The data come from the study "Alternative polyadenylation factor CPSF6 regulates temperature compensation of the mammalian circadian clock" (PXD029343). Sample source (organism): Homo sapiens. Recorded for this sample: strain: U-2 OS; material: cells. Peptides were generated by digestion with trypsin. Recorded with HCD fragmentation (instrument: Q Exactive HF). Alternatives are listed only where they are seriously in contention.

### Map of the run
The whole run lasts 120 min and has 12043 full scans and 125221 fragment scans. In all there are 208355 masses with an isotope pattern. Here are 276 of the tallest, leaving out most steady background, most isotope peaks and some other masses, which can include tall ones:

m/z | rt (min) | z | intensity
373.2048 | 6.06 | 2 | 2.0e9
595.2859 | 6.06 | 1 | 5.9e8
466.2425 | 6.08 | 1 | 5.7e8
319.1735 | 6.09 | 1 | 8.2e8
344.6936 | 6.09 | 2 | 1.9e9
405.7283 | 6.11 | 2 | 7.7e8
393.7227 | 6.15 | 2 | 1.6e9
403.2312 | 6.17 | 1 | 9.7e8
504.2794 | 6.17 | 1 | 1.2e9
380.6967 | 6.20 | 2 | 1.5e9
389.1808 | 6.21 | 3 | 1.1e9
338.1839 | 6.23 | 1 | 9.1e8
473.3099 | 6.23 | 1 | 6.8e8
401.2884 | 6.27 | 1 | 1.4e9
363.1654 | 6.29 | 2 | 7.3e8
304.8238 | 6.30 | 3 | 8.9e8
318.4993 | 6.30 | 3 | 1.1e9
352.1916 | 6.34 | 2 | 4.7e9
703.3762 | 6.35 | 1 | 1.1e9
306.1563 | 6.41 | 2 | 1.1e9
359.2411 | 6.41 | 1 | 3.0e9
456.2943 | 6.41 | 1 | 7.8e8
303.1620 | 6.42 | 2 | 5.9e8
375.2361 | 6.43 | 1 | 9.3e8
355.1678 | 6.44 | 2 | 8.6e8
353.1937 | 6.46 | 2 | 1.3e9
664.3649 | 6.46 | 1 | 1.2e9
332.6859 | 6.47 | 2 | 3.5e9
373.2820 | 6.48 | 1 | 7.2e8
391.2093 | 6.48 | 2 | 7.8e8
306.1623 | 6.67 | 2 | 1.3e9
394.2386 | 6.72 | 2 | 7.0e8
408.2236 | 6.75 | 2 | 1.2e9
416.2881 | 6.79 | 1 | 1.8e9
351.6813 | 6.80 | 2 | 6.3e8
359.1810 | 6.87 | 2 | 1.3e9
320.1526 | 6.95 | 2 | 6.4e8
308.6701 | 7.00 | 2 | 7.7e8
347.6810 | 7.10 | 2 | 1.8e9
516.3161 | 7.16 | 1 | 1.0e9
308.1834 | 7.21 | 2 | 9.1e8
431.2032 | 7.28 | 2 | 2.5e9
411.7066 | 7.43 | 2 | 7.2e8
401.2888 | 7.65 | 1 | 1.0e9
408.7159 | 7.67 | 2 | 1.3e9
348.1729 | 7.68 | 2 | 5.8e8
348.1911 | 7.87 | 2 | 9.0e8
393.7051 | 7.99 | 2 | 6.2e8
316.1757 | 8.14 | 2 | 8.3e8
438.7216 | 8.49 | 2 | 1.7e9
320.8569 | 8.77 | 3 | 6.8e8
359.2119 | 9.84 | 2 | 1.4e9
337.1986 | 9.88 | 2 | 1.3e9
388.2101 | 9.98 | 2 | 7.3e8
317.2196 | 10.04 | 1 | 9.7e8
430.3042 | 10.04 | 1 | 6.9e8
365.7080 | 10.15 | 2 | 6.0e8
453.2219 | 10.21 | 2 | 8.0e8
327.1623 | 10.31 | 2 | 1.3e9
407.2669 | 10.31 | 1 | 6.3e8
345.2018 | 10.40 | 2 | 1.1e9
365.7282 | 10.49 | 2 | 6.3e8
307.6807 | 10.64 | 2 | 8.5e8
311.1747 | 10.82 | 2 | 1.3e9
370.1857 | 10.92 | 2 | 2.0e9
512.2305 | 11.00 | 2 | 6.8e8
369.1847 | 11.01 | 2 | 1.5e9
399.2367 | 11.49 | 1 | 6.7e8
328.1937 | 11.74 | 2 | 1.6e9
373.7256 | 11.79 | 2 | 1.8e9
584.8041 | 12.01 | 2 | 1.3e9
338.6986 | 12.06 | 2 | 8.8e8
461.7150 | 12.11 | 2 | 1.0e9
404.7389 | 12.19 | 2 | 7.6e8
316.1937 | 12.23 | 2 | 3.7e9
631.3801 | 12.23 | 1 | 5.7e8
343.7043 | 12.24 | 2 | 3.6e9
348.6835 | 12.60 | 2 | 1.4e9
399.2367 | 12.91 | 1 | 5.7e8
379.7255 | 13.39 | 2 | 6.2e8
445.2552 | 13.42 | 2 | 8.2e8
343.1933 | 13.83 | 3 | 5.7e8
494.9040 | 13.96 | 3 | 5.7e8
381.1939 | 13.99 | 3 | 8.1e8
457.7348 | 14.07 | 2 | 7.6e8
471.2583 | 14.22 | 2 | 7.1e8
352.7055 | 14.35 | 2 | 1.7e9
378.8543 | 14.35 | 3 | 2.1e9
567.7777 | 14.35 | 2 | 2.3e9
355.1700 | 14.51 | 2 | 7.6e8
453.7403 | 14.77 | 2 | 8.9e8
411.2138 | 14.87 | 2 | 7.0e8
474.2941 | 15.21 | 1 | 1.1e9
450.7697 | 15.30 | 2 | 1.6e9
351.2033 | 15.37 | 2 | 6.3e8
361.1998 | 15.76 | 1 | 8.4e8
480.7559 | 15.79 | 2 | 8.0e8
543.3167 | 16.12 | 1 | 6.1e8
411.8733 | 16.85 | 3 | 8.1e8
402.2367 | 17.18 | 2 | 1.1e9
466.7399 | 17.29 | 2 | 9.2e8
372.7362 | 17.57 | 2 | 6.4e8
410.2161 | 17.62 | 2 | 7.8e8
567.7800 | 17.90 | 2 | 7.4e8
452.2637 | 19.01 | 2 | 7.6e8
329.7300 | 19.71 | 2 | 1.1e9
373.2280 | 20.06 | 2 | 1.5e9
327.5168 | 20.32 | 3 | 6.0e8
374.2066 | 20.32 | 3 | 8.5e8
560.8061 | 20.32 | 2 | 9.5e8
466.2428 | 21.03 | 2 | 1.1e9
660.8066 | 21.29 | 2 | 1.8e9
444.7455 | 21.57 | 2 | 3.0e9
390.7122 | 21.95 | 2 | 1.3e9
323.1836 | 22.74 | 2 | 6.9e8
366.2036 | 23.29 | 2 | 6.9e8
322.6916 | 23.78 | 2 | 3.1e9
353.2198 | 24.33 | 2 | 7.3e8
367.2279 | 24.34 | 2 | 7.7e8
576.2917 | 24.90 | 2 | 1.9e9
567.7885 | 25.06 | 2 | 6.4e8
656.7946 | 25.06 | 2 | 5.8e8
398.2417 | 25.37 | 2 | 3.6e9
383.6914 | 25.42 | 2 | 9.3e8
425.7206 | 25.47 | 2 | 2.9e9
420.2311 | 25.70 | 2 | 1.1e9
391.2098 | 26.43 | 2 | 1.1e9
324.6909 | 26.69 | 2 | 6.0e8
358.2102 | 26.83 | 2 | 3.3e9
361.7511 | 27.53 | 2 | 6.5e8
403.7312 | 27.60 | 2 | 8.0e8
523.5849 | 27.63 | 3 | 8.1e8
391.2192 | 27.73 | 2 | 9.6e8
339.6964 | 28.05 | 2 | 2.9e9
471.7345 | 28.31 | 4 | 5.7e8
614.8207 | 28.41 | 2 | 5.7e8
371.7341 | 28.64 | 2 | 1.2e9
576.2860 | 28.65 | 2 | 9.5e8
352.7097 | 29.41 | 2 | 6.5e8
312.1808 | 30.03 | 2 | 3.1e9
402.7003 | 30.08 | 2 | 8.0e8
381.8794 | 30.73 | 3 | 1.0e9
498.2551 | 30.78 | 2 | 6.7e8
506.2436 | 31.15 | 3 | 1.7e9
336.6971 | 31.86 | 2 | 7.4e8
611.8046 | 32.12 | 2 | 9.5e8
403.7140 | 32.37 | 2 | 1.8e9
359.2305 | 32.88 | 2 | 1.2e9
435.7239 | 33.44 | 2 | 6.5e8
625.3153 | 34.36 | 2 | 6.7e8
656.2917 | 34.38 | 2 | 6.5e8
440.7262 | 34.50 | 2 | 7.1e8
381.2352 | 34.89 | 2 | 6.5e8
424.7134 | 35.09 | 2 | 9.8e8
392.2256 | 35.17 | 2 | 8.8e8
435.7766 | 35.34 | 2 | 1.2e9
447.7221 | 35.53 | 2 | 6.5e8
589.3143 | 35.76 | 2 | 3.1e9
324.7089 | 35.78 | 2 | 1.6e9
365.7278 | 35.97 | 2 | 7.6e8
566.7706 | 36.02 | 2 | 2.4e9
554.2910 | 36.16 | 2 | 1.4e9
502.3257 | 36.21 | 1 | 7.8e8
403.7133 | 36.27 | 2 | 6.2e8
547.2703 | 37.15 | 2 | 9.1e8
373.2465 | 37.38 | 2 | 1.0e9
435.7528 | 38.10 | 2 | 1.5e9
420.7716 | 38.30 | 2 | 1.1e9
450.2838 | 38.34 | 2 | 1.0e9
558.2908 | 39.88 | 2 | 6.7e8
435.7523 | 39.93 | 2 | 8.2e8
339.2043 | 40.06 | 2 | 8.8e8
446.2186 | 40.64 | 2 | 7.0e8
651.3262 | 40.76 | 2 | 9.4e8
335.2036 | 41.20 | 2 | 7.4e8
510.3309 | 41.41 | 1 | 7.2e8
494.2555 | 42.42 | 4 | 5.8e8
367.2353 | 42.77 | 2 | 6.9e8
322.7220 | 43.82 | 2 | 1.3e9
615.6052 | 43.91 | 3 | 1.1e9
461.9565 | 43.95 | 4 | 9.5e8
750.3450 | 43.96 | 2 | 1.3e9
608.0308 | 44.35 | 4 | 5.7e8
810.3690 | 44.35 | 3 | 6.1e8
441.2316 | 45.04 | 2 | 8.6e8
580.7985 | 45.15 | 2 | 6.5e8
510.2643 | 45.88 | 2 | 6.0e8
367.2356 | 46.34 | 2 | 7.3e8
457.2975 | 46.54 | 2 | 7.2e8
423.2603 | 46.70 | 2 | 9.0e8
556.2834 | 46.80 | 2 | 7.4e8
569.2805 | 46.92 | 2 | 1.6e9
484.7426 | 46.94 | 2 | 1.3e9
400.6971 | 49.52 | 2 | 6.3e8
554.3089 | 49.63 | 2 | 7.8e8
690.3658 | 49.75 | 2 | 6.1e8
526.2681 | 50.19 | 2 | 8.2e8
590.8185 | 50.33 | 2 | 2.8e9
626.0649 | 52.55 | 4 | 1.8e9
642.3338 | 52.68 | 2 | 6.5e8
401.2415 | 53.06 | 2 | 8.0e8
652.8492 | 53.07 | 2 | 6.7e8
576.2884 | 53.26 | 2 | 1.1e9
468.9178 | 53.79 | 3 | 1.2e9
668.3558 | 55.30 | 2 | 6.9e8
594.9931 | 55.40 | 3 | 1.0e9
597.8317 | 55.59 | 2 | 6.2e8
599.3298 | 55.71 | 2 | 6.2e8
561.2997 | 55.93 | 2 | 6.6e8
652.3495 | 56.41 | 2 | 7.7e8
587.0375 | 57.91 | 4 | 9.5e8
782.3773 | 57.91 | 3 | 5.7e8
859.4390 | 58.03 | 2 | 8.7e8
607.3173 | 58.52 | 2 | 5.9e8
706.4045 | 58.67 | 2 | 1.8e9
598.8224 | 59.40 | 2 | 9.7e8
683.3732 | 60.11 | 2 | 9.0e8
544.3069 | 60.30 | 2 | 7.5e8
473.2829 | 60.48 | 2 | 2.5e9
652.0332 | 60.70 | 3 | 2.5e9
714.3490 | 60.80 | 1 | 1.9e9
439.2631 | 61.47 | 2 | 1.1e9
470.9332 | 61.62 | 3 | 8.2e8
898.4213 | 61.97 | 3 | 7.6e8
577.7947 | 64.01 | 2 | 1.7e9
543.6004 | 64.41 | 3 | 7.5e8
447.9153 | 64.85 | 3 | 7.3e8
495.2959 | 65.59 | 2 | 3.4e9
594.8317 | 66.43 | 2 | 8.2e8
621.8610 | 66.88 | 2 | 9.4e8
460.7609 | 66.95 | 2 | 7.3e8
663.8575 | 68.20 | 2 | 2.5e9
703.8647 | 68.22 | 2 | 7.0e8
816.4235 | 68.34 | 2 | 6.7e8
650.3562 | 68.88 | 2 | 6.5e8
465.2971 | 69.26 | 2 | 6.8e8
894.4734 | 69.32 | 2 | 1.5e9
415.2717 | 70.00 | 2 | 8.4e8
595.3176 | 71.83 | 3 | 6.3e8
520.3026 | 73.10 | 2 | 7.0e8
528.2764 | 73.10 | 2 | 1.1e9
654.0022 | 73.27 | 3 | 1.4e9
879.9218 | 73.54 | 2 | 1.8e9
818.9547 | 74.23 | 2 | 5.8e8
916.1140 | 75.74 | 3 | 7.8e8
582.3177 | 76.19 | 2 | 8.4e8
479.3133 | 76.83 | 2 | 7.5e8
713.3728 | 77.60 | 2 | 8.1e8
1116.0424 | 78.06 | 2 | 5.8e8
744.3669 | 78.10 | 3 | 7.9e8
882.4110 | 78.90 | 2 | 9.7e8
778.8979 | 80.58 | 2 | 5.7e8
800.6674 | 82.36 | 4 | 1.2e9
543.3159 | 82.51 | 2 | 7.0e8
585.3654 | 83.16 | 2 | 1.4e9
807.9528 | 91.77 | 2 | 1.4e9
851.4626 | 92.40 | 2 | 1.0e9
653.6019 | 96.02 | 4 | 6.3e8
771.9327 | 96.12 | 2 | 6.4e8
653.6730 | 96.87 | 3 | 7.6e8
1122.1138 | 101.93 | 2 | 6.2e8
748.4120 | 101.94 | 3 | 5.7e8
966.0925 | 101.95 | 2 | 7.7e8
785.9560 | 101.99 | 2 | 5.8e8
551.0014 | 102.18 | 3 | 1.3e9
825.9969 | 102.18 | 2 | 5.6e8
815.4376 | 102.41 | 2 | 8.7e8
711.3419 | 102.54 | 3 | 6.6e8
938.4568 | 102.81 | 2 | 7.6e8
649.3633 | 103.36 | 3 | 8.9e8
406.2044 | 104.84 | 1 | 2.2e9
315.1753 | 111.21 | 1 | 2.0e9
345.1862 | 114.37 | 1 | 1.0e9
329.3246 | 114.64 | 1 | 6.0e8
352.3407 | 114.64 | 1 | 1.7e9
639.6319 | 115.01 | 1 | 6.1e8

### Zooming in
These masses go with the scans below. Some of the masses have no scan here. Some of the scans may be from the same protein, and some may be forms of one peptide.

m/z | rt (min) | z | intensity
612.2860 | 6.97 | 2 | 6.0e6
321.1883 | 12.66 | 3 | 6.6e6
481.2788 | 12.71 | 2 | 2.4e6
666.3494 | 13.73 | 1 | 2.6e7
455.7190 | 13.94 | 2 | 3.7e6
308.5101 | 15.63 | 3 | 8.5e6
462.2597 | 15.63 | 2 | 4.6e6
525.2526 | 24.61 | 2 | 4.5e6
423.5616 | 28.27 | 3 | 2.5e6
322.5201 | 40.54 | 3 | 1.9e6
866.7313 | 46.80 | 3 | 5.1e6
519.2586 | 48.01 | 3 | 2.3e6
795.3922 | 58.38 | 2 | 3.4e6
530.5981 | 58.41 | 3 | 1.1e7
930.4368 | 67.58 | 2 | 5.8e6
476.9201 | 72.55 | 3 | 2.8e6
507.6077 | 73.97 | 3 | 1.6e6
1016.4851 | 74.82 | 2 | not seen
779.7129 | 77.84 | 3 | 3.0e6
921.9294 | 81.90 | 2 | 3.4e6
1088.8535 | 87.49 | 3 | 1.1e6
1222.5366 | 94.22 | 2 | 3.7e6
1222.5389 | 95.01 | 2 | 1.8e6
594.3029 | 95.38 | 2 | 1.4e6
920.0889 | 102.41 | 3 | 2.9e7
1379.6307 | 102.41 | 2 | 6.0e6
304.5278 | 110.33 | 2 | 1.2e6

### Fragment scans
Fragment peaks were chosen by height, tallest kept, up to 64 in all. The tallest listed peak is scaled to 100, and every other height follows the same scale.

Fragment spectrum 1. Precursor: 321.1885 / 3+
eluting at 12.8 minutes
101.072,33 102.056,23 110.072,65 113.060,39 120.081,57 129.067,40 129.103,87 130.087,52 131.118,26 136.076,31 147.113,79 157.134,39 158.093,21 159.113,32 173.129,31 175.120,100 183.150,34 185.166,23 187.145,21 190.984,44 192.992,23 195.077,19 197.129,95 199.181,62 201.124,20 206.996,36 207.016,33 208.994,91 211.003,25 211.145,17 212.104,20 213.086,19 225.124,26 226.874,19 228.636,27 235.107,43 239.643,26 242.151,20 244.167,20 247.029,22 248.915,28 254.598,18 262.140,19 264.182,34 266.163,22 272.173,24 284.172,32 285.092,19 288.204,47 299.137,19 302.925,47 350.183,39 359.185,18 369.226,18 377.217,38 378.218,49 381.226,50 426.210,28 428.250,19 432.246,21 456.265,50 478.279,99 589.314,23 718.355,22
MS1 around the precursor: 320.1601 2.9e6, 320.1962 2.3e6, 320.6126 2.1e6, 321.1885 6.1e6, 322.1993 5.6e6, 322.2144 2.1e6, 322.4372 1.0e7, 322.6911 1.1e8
Suggested sequence: IIQEPPHK
Certainty: 99%
Ions assigned:
y1	147.113
y2	284.172
y3	381.226
y4	478.279
y4^2	239.643
y1-H2O	129.103
y1-NH3	130.087
y2-H2O	266.163
y5-H2O	589.314
y6-NH3	718.355
y6-H2O^2	359.185
a2	199.181
imm(Q)	101.072
imm(E)	102.056
imm(H)	110.072

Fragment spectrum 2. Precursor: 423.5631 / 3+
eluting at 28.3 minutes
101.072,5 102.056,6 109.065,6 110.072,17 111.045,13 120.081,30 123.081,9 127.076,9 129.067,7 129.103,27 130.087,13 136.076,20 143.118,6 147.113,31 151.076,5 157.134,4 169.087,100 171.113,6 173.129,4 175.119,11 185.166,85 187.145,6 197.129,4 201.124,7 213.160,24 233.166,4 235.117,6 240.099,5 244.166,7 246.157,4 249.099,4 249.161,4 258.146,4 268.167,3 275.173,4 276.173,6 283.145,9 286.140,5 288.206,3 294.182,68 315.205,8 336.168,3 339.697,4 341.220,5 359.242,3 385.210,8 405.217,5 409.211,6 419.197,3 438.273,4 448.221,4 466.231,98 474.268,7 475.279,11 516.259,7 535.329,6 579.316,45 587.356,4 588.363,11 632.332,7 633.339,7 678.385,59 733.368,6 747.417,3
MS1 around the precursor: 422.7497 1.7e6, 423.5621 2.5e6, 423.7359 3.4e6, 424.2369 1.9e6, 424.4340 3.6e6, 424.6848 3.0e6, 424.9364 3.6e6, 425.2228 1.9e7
Suggested sequence: HPTPTM(ox)LSIQK
Certainty: 90%
Ions assigned:
y1	147.113
y2	275.173
y4	475.279
y5	588.363
b2	235.117
b3	336.168
y1-H2O	129.103
y1-NH3	130.087
y2-NH3	258.146
b5-H2O	516.259
imm(Q)	101.072
imm(H)	110.072

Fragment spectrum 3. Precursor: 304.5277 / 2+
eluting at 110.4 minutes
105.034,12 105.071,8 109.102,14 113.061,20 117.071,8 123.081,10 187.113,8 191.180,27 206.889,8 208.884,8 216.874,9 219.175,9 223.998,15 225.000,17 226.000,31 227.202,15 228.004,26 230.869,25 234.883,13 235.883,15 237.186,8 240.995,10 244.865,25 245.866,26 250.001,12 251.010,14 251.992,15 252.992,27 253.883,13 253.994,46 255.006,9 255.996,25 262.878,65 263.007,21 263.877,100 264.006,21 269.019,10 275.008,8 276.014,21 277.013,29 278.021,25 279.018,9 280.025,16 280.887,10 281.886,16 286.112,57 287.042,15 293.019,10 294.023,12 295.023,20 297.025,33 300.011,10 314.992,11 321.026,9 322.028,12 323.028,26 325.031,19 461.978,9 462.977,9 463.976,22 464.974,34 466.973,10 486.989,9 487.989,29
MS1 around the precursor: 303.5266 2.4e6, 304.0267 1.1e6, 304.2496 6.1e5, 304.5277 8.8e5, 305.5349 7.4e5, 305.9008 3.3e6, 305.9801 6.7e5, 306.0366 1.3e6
Suggested sequence: unknown

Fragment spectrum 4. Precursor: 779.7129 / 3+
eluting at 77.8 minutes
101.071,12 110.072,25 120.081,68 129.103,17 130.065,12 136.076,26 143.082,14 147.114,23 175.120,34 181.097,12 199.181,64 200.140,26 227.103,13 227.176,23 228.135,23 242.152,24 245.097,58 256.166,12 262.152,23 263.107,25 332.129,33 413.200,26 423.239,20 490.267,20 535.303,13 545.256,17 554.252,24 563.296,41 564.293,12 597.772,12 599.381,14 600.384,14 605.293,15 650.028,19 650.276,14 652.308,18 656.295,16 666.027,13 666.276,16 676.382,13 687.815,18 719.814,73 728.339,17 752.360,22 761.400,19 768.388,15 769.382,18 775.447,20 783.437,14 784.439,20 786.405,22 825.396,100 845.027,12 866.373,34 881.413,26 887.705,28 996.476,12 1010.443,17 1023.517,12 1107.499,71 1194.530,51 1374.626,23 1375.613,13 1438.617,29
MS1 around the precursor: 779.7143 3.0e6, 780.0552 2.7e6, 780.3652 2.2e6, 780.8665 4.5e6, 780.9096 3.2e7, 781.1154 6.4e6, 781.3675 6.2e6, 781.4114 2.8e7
Suggested sequence: LQTTDNLLPM(ox)SPEEFDEVSR
Certainty: 90%
Ions assigned:
y1	175.120
y2	262.152
y4	490.267
y5	605.293
y6	752.360
y7	881.413
y8	1010.443
y9	1107.499
y9^2	554.252
y10	1194.530
y10^2	597.772
y12	1438.617
y12^2	719.814
b2	242.152
b7	786.405
y9-H2O^2	545.256
y12-CH4SO	1374.626
y12-CH4SO^2	687.815
b6-NH3	656.295
b7-H2O	768.388
b7-NH3	769.382
internal PM(ox)S	332.129
imm(Q)	101.071
imm(F)	120.081

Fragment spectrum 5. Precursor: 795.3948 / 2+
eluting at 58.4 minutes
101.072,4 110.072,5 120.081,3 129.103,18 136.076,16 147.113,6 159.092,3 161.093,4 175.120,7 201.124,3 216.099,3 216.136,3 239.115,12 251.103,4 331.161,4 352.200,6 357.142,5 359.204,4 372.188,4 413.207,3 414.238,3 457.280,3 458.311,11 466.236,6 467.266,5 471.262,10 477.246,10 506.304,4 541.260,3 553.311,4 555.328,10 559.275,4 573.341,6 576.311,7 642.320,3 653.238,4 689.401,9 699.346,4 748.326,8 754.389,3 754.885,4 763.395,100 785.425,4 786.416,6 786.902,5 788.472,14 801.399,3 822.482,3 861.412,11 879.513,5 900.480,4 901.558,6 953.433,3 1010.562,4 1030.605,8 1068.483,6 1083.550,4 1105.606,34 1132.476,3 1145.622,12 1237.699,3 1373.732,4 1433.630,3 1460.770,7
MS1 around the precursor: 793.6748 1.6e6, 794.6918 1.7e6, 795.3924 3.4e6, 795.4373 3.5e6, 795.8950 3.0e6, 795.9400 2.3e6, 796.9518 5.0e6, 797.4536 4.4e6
Suggested sequence: LSM(ox)WDRPDDLIGR
Certainty: 90%
Ions assigned:
y1	175.120
y4	458.311
y5	573.341
y7	785.425
y8^2	471.262
b2	201.124
b9	1132.476
y5-H2O	555.328
b9-CH4SO	1068.483
precursor-CH4SO^2	763.395
imm(W)	159.092

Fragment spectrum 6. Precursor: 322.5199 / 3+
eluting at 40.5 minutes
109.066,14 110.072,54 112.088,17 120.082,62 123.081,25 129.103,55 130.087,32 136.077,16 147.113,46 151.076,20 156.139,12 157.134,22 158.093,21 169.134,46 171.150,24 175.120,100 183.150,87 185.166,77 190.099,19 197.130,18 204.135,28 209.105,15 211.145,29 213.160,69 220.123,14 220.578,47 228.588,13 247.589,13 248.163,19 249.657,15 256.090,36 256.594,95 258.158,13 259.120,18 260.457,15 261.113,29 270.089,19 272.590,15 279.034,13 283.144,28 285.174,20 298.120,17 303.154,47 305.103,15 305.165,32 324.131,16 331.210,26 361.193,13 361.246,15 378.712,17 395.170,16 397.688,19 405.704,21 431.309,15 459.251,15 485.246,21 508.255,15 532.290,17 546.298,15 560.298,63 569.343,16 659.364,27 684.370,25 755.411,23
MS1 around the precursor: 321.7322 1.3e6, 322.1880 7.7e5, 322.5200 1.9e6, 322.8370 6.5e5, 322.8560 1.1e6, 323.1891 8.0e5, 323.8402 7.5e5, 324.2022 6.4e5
Suggested sequence: IPEGATHIK
Certainty: 95%
Ions assigned:
y1	147.113
y4^2	249.657
y5	569.343
y5^2	285.174
y7	755.411
b2	211.145
y1-H2O	129.103
y1-NH3	130.087
a2	183.150
imm(H)	110.072

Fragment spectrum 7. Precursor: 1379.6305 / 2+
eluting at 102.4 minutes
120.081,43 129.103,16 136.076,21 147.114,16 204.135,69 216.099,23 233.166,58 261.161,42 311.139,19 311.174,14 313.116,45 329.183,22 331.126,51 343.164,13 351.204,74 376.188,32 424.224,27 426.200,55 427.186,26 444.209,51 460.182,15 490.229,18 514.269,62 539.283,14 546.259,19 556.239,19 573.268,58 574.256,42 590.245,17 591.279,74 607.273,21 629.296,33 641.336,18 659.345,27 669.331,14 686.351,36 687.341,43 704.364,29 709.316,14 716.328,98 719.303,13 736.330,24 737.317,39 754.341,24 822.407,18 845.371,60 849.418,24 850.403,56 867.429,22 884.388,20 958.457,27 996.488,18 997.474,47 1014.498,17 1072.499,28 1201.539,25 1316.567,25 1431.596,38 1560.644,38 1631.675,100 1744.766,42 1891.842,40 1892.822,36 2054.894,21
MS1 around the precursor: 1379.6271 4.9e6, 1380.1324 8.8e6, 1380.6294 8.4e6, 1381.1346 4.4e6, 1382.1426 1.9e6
Suggested sequence: FIDNTLYFIAEDDENLESDYFGK
Certainty: 99%
Ions assigned:
y1	147.114
y2	204.135
y3	351.204
y4	514.269
y5	629.296
y6	716.328
y7	845.371
y8	958.457
y9	1072.499
y10	1201.539
y11	1316.567
y12	1431.596
y13	1560.644
y14	1631.675
y15	1744.766
y16	1891.842
y17	2054.894
b2	261.161
b3	376.188
b4	490.229
b5	591.279
b6	704.364
b7	867.429
b8	1014.498
y1-H2O	129.103
b5-H2O	573.268
b5-NH3	574.256
b6-H2O	686.351
b6-NH3	687.341
b7-H2O	849.418
b7-NH3	850.403
b8-H2O	996.488
b8-NH3	997.474
a2	233.166
internal NT	216.099
internal YF	311.139
internal NTL-H2O	311.174
internal DNT-H2O	313.116
internal NTL	329.183
internal DNT	331.126
internal IDN	343.164
internal LYF	424.224
internal IDNT	444.209
imm(F)	120.081
imm(Y)	136.076

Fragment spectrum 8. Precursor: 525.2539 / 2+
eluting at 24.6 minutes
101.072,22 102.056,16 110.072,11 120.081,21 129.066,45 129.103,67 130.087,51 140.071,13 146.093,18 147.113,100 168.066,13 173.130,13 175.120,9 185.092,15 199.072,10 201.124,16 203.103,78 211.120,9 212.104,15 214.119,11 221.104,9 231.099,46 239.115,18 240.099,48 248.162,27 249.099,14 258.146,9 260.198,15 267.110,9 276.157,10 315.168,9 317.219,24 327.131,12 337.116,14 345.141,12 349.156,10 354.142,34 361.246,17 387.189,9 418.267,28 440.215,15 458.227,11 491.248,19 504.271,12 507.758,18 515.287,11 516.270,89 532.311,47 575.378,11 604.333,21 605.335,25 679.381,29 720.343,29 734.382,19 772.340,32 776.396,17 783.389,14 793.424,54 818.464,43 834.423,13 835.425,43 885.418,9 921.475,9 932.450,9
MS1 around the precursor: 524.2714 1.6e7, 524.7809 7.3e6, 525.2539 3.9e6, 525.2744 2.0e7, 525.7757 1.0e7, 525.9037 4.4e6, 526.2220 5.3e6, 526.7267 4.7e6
Suggested sequence: ESLSEVEEK
Certainty: 75%
Ions assigned:
y1	147.113
y2	276.157
y4	504.271
y6	720.343
y1-H2O	129.103
y1-NH3	130.087
y2-H2O	258.146
y3-H2O	387.189
b2-H2O	199.072
a1	102.056

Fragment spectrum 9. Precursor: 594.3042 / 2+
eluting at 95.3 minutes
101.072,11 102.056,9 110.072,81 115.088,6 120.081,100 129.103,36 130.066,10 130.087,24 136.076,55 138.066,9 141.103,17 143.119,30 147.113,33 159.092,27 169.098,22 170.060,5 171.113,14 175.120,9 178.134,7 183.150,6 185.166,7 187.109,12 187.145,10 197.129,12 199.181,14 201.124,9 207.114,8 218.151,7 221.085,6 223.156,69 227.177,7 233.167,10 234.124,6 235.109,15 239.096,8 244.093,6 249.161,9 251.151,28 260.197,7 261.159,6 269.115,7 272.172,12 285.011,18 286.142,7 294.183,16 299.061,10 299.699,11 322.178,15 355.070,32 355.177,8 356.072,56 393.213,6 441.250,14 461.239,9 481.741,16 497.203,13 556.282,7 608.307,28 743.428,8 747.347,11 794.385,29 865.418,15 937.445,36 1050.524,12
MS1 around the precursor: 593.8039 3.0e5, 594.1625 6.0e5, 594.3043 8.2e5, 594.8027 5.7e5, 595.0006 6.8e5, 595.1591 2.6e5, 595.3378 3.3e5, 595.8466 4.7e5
Suggested sequence: HISFFDFFK
Certainty: 99%
Ions assigned:
y1	147.113
y2	294.183
y3	441.250
y4	556.282
y7	937.445
y8	1050.524
b2	251.151
b6	747.347
y1-H2O	129.103
y1-NH3	130.087
b4-H2O^2	234.124
a2	223.156
internal SFFD	497.203
imm(H)	110.072
imm(F)	120.081

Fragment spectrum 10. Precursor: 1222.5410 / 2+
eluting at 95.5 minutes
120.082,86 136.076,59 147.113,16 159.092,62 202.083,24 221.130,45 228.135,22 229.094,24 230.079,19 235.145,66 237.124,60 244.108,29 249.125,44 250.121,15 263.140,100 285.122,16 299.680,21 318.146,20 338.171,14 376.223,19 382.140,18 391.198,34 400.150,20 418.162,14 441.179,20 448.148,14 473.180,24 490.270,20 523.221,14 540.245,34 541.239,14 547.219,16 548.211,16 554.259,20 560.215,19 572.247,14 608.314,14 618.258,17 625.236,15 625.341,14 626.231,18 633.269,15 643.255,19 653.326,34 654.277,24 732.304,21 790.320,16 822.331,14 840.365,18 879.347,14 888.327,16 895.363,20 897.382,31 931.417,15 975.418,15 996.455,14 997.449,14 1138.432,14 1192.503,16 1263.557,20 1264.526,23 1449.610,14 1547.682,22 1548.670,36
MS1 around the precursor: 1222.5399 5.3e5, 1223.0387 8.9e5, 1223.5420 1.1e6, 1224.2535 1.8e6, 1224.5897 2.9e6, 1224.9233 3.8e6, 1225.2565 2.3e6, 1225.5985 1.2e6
Suggested sequence: VYINYYDM(ox)NAANVGWN(deam)NSTFA
Certainty: 50%
Also possible: VYINYYDM(ox)NAANVGWNN(deam)STFA (prob. 45%)
Ions assigned, taking the likeliest candidate:
y2	237.124
y3	338.171
y6	654.277
y7	840.365
y8	897.382
y9	996.455
b2	263.140
b3	376.223
b4	490.270
b5	653.326
b7	931.417
b9	1192.503
b10	1263.557
b13	1547.682
y7-H2O	822.331
y8-H2O	879.347
a2	235.145
a5	625.341
internal NS	202.083
internal TF-CO	221.130
internal IN	228.135
internal N(deam)N	230.079
internal GW	244.108
internal TF	249.125
internal YIN	391.198
internal NYY	441.179
internal DM(ox)NA	448.148
internal GWN(deam)N	473.180
imm(F)	120.082
imm(Y)	136.076
imm(W)	159.092

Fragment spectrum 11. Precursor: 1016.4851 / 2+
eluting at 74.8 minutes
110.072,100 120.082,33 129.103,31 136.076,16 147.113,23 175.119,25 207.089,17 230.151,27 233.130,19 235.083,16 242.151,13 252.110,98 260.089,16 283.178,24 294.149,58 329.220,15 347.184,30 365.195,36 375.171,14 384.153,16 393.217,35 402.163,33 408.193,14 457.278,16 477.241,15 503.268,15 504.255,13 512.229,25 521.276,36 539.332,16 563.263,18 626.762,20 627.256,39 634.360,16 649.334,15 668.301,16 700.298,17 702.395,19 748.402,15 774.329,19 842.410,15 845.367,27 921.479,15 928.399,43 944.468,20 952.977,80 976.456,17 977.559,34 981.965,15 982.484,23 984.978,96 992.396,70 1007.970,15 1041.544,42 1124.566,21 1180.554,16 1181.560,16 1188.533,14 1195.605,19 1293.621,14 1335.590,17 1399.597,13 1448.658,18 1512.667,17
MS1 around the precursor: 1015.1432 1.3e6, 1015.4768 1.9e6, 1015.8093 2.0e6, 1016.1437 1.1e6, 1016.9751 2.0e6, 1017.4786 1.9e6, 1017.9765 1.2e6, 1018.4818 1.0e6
Suggested sequence: SDFFELLSNHHLDSQSR
Certainty: 90%
Ions assigned:
y1	175.119
y4	477.241
y7	842.410
y10	1180.554
y11	1293.621
precursor-NH3^2	1007.970
imm(H)	110.072
imm(F)	120.082
y10 M+1	1181.560

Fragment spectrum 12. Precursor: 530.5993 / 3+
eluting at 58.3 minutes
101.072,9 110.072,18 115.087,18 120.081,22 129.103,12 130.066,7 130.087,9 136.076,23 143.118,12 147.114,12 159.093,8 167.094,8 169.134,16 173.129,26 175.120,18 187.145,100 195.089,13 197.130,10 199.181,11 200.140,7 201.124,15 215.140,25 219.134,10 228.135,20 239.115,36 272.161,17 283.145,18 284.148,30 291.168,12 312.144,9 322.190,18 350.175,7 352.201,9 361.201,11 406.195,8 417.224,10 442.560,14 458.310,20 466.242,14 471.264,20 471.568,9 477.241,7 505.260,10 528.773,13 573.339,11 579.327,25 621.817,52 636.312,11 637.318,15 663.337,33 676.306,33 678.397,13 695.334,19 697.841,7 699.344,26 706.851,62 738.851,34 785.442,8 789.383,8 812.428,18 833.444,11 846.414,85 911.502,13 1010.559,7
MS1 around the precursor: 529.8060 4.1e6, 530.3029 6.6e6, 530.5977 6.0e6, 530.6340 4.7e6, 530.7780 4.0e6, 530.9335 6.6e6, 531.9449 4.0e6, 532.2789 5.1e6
Same neutral mass as scan 5, in a different charge state and at about the same time. The peaks in common include scan 5's b2, y1, y4, y5 and y8^2.
Suggested sequence: LSM(ox)WDRPDDLIGR
Certainty: 99%
Ions assigned:
y1	175.120
y4	458.310
y5	573.339
y8^2	471.264
y9^2	528.773
y10^2	621.817
y11^2	695.334
y12^2	738.851
b2	201.124
y11-CH4SO^2	663.337
y12-CH4SO^2	706.851
a2	173.129
imm(W)	159.093

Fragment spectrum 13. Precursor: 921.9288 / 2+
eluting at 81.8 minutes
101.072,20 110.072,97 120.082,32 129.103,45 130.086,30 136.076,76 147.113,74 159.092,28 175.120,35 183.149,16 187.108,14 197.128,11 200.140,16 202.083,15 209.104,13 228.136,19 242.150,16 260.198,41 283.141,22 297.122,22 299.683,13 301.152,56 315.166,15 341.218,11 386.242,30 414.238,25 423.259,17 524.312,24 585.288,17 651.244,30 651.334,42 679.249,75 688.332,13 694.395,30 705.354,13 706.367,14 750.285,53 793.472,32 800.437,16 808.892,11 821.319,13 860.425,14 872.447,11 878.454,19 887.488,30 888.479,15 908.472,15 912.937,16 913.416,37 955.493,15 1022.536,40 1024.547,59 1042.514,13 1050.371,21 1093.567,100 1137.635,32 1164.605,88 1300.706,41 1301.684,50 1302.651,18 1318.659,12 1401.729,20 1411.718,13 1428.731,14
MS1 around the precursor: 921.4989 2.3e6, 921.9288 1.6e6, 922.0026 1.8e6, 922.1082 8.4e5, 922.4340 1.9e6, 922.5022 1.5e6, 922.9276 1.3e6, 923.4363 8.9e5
Suggested sequence: (pyro)-QDWEHAANDVSFATIR
Certainty: 99%
Ions assigned:
y1	175.120
y6	694.395
y7	793.472
y8	908.472
y9	1022.536
y10	1093.567
y11	1164.605
y12	1301.684
y12^2	651.334
y14^2	808.892
b5	679.249
b6	750.285
b7	821.319
b9	1050.371
precursor-H2O^2	912.937
precursor-NH3^2	913.416
internal HA	209.104
imm(Q)	101.072
imm(H)	110.072
imm(F)	120.082
imm(W)	159.092
Probable co-eluting peptide: VSNLQYLHSYLTYIK, 2+, precursor 921.50. Ions: y1 147.113, b2 187.108, y2 260.198, b3 301.152, b4 414.238, y3 423.259, y4 524.312, b6 705.354, y7 887.488, y8 1024.547, y9 1137.635, y10 1300.706

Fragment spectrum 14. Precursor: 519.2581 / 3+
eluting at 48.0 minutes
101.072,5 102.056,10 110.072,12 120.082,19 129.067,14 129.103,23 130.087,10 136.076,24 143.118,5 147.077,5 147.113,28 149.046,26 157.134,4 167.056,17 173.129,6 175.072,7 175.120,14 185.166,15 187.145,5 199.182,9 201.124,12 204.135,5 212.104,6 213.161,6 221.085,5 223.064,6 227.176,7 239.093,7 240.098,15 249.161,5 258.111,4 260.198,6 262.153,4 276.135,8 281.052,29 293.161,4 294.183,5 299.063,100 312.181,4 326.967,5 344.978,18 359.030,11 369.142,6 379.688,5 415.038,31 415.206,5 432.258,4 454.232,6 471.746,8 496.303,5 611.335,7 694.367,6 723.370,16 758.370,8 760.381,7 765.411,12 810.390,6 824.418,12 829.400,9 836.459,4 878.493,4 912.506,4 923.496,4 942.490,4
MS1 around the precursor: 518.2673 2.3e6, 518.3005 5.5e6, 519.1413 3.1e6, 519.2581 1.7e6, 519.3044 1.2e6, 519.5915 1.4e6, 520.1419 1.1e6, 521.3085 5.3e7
Suggested sequence: EQEAGVLAM(ox)DALHR
Certainty: 99%
Ions assigned:
y1	175.120
y2	312.181
y4	496.303
y5	611.335
y6	758.370
y6^2	379.688
y7	829.400
y7^2	415.206
y8	942.490
y8^2	471.746
b2	258.111
y6-CH4SO	694.367
y7-CH4SO	765.411
y8-CH4SO	878.493
b2-H2O	240.098
b3-H2O	369.142
a1	102.056
imm(Q)	101.072
imm(H)	110.072

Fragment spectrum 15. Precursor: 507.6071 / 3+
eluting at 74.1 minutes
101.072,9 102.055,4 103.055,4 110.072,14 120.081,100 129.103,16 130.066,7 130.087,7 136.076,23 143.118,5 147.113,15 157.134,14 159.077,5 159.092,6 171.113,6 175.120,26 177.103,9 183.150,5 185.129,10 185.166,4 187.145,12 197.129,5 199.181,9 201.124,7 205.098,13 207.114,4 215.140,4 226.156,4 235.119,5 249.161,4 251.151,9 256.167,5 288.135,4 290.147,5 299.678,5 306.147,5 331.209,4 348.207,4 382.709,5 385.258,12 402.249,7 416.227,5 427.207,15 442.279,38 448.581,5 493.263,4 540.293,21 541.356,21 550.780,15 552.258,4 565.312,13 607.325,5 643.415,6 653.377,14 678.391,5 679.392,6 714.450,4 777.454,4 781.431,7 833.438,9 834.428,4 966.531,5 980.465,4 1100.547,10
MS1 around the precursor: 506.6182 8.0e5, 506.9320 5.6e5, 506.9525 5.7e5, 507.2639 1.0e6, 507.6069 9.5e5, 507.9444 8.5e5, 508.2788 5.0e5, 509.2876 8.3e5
Suggested sequence: LPHLWDAM(ox)VGPLR
Certainty: 99%
Ions assigned:
y1	175.120
y3	385.258
y4	442.279
y5	541.356
b3	348.207
b7	833.438
b8	980.465
a2	183.150
internal HLWD	552.258
imm(H)	110.072
imm(W)	159.092

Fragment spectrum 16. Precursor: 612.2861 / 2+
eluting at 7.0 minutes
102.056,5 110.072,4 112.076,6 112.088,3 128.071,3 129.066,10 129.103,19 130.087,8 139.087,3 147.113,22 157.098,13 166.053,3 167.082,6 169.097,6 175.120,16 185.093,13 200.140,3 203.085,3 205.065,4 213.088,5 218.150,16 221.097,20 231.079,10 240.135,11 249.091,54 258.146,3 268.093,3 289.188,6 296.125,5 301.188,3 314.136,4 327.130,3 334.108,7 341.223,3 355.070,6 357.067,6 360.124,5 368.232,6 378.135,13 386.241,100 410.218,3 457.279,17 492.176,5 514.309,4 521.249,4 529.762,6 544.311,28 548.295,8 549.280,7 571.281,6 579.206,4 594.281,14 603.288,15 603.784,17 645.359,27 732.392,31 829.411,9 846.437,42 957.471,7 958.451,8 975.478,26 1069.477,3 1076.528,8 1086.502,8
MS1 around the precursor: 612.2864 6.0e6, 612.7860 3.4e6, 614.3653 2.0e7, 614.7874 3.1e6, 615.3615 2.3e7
Suggested sequence: M(ox)TENSTSAPAAK
Certainty: 99%
Ions assigned:
y1	147.113
y2	218.150
y3	289.188
y4	386.241
y5	457.279
y6	544.311
y7	645.359
y8	732.392
y9	846.437
y10	975.478
y11	1076.528
b2	249.091
b3	378.135
b4	492.176
b5	579.206
y1-H2O	129.103
y1-NH3	130.087
y2-H2O	200.140
y4-H2O	368.232
y9-NH3	829.411
y10-H2O	957.471
y10-NH3	958.451
y11-H2O^2	529.762
b2-CH4SO	185.093
b2-H2O	231.079
b3-CH4SO	314.136
b3-H2O	360.124
a2	221.097
internal AP	169.097
internal APA	240.135
imm(E)	102.056

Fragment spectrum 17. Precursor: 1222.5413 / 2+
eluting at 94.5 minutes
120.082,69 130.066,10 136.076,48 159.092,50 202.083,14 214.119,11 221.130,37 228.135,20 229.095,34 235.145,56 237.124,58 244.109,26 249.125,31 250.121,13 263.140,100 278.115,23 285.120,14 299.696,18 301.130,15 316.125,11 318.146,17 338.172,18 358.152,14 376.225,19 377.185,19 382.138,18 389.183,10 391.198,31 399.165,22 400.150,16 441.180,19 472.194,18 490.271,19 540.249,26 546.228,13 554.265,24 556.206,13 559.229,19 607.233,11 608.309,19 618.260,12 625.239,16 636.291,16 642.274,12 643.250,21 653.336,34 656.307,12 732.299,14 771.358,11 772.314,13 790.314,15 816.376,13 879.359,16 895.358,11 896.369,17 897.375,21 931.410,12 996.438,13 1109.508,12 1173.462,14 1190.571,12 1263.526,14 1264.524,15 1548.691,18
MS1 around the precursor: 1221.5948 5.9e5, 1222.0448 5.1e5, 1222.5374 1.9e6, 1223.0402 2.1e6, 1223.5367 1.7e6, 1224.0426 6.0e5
Suggested sequence: VYINYYDM(ox)NAANVGWN(deam)NSTFA
Certainty: 40%
Also possible: VYINYYDM(ox)NAANVGWNN(deam)STFA (prob. 30%); VYINYYDM(ox)N(deam)AANVGWNNSTFA (prob. 20%)
Ions assigned, taking the likeliest candidate:
y2	237.124
y3	338.172
y8	897.375
y9	996.438
b2	263.140
b3	376.225
b4	490.271
b5	653.336
b7	931.410
b10	1263.526
y8-H2O	879.359
b5-NH3	636.291
a2	235.145
internal NS	202.083
internal NV	214.119
internal TF-CO	221.130
internal IN	228.135
internal GW	244.109
internal TF	249.125
internal NY-CO	250.121
internal NY	278.115
internal YIN	391.198
internal NYY	441.180
internal YINY	554.265
internal NYYD	556.206
imm(F)	120.082
imm(Y)	136.076
imm(W)	159.092
b10 M+1	1264.524

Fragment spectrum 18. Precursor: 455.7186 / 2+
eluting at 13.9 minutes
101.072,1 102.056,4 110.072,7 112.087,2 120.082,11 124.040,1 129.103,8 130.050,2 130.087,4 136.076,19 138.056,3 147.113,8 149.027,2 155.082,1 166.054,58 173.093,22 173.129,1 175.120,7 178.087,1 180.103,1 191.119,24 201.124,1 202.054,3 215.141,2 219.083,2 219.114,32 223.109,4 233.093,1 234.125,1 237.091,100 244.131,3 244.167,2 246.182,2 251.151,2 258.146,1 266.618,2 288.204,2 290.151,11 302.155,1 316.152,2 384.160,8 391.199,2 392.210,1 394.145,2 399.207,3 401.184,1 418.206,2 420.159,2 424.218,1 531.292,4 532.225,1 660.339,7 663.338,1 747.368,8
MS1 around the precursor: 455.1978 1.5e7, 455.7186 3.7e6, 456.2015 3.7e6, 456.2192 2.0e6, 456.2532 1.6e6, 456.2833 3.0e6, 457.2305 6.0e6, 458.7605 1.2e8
Suggested sequence: YSEIQDR
Certainty: 99%
Ions assigned:
y1	175.120
y2	290.151
y3	418.206
y4	531.292
y5	660.339
y6	747.368
y3-NH3	401.184
b2-H2O	233.093
a2	223.109
imm(Q)	101.072
imm(E)	102.056
imm(R-NH3)	112.087
imm(Y)	136.076

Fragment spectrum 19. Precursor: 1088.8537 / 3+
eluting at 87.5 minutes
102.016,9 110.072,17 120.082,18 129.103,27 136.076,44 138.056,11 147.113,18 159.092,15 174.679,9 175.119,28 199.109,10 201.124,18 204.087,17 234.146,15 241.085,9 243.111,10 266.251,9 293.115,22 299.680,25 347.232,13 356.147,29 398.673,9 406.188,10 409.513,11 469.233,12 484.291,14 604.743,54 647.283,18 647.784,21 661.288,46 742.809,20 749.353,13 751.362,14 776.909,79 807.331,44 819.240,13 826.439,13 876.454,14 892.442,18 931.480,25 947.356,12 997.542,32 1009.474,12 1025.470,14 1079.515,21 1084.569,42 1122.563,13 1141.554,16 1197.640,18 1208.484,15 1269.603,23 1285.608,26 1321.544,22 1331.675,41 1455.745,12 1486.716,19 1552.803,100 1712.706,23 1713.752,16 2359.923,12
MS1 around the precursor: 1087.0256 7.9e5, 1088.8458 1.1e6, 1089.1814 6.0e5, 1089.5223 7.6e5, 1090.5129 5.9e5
Suggested sequence: M(ox)GEDM(ox)HTIGFGIYEVPEELSGQTNIHLSK
Certainty: 99%
Ions assigned:
y1	147.113
y2	234.146
y3	347.232
y4	484.291
y9	997.542
y10	1084.569
y11	1197.640
y13	1455.745
y14	1552.803
y14^2	776.909
y15^2	826.439
b8	947.356
b11	1208.484
b11^2	604.743
b12	1321.544
b12^2	661.288
b13^2	742.809
b14^2	807.331
b15	1712.706
y1-H2O	129.103
y20-NH3^2	1122.563
internal LS	201.124
internal YE	293.115
internal PEE	356.147
internal PEEL	469.233
imm(H)	110.072
imm(F)	120.082
imm(Y)	136.076

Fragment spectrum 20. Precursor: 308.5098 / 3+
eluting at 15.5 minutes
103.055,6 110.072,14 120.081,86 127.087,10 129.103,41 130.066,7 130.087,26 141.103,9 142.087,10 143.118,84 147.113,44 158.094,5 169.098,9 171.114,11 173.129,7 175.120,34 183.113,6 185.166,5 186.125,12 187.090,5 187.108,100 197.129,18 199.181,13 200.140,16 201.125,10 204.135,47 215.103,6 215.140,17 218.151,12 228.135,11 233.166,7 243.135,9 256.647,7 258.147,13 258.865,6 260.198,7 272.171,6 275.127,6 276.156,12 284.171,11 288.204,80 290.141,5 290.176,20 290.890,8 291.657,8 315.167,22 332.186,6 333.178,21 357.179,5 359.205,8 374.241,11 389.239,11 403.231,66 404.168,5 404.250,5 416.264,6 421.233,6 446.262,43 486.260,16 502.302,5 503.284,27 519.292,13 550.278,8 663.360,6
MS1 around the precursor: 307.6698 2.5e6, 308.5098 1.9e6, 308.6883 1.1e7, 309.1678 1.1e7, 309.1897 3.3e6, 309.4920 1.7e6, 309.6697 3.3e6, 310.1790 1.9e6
Suggested sequence: FLLEHHK
Certainty: 99%
Ions assigned:
y1	147.113
y2	284.171
y3	421.233
y4	550.278
y5	663.360
y5^2	332.186
b3	374.241
b4	503.284
y1-H2O	129.103
y1-NH3	130.087
a2	233.166
internal EHH	404.168
imm(H)	110.072
imm(F)	120.081

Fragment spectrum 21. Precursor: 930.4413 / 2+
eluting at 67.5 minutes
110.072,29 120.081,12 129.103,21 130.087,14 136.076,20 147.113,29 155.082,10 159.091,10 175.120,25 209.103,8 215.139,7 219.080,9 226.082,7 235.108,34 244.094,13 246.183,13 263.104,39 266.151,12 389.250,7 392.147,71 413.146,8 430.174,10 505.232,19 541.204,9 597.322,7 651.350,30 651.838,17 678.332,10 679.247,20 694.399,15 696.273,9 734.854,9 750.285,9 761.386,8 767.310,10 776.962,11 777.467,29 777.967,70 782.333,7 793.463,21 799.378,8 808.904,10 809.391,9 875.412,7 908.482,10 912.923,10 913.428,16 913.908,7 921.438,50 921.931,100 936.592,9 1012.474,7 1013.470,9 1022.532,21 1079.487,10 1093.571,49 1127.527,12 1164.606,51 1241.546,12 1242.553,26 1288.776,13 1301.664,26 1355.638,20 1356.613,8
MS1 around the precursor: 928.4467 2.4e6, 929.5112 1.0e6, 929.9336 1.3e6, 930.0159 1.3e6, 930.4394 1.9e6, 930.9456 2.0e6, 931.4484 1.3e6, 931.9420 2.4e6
Against scan 13, this peptide measures about 17.02 Da heavier. Shared peaks include scan 13's y6, y7, y8, y9, y10, y11, y12 and y14^2. Shifted by that mass: that scan's b5 to 696.273, b6 to 767.310.
Suggested sequence: QDWEHAANDVSFATIR
Certainty: 99%
Ions assigned:
y1	175.120
y3	389.250
y6	694.399
y7	793.463
y8	908.482
y9	1022.532
y10	1093.571
y11	1164.606
y12	1301.664
y14^2	808.904
b2	244.094
b3	430.174
b5	696.273
b6	767.310
b2-H2O	226.082
b3-NH3	413.146
b4-H2O	541.204
b5-NH3	679.247
b6-NH3	750.285
precursor-H2O^2	921.438
precursor-NH3^2	921.931
internal HA	209.103
internal TI	215.139
internal SF	235.108
imm(H)	110.072
imm(F)	120.081
imm(W)	159.091

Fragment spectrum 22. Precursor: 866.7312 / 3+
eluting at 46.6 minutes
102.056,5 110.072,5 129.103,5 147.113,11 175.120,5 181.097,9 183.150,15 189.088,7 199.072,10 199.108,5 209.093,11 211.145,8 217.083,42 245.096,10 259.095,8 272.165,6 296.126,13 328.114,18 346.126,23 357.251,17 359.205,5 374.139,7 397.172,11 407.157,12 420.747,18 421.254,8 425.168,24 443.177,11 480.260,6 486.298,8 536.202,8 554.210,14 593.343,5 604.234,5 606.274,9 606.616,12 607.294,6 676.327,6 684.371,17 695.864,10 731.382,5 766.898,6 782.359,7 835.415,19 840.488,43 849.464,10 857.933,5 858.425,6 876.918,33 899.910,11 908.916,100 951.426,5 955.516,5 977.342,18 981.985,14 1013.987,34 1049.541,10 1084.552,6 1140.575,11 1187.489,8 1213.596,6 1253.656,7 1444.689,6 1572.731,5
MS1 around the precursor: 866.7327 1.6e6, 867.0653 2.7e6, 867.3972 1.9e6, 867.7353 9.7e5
Suggested sequence: EPSEEPLPM(ox)ETEEEDPKEEPIK
Certainty: 99%
Ions assigned:
y1	147.113
y3	357.251
y4	486.298
y7	840.488
y7^2	420.747
y8	955.516
y9	1084.552
y10	1213.596
y10^2	607.294
y13	1572.731
y15^2	908.916
y17^2	1013.987
b4	443.177
b7	782.359
y1-H2O	129.103
y15-CH4SO^2	876.918
y15-H2O^2	899.910
y17-CH4SO^2	981.985
b2-H2O	209.093
b3-H2O	296.126
b4-H2O	425.168
b5-H2O	554.210
a1	102.056
a2	199.108
internal PL-CO	183.150
internal SE-CO	189.088
internal SE-H2O	199.072
internal PL	211.145
internal SE	217.083
internal PM(ox)	245.096
internal EE	259.095
internal SEE-H2O	328.114
internal SEE	346.126
internal PM(ox)E	374.139
internal PM(ox)ETE	604.234

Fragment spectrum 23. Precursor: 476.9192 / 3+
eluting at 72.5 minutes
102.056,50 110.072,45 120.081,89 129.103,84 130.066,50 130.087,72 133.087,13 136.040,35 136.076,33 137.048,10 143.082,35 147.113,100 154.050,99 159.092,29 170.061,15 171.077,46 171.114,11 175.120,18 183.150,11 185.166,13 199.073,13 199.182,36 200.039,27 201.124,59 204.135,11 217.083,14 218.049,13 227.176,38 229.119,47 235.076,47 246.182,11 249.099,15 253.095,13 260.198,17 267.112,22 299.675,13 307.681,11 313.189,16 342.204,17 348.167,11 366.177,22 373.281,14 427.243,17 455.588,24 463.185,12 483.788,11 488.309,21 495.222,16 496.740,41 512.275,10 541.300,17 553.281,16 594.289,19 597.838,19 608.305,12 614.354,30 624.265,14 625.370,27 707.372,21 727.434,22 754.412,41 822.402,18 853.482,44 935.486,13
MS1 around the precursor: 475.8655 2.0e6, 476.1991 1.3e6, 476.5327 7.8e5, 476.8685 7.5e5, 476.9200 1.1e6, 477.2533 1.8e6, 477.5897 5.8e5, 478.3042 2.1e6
Suggested sequence: SM(ox)LDIVEHDLLK
Certainty: 99%
Ions assigned:
y1	147.113
y2	260.198
y3	373.281
y4	488.309
y5	625.370
y5^2	313.189
y6	754.412
y7	853.482
y7^2	427.243
y8^2	483.788
y9^2	541.300
y10^2	597.838
b2	235.076
b4	463.185
y1-H2O	129.103
y1-NH3	130.087
b2-CH4SO	171.077
b5-CH4SO	512.275
precursor-CH4SO^3	455.588
internal LDI	342.204
internal VEH-H2O	348.167
internal VEH	366.177
internal EHDL	495.222
imm(E)	102.056
imm(H)	110.072

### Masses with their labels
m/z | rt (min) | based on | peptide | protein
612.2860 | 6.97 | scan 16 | M(ox)TENSTSAPAAK | H1-0
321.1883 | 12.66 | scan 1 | IIQEPPHK | TCERG1
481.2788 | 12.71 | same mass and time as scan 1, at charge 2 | IIQEPPHK | TCERG1
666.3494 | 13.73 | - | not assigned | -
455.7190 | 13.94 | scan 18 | YSEIQDR | MACF1 (or a close relative)
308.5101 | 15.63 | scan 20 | FLLEHHK | DCUN1D1
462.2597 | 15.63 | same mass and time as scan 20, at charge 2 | FLLEHHK | DCUN1D1
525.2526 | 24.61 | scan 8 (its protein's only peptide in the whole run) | ESLSEVEEK (uncertain) | LRRFIP2, if the peptide is right (rests on one peptide)
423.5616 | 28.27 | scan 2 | HPTPTM(ox)LSIQK | TCERG1
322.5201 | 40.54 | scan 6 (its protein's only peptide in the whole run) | IPEGATHIK | ADAMTS5 (rests on one peptide)
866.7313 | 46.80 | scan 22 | EPSEEPLPM(ox)ETEEEDPKEEPIK | TCERG1
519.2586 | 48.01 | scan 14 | EQEAGVLAM(ox)DALHR | BTAF1
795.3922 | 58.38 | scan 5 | LSM(ox)WDRPDDLIGR | TCERG1
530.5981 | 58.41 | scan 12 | LSM(ox)WDRPDDLIGR | TCERG1
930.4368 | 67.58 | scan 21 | QDWEHAANDVSFATIR | STAT1
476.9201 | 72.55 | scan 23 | SM(ox)LDIVEHDLLK | BTAF1
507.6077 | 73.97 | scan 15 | LPHLWDAM(ox)VGPLR | BTAF1
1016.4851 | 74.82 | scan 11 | SDFFELLSNHHLDSQSR | TCERG1
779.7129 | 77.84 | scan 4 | LQTTDNLLPM(ox)SPEEFDEVSR | STAT1
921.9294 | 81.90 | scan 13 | (pyro)-QDWEHAANDVSFATIR | STAT1
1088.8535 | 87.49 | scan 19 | M(ox)GEDM(ox)HTIGFGIYEVPEELSGQTNIHLSK | CAPN2
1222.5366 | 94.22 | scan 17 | VYINYYDM(ox)NAANVGWN(deam)NSTFA (site uncertain) | MIF
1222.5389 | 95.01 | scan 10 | VYINYYDM(ox)NAANVGWN(deam)NSTFA (site uncertain) | MIF
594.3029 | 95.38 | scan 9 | HISFFDFFK | POGLUT2
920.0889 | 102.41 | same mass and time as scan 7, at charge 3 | FIDNTLYFIAEDDENLESDYFGK | IL18
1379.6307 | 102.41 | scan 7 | FIDNTLYFIAEDDENLESDYFGK | IL18
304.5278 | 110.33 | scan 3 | not assigned | -

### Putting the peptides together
- Scans 1, 2, 5, 11, 12 and 22: 5 peptides of Transcription elongation regulator 1 (TCERG1, O14776). These scans cover residues 479-500, 553-565, 571-578, 589-599 and 797-813 of its 1098 residues.
- Scans 4, 13 and 21: 2 peptides of Signal transducer and activator of transcription 1-alpha/beta (STAT1, P42224). These scans cover residues 41-56 and 717-736 of its 750 residues.
- Scans 14, 15 and 23: 3 peptides of TATA-binding protein-associated factor 172 (BTAF1, O14981). These scans cover residues 1046-1058, 1481-1494 and 1655-1666 of its 1849 residues.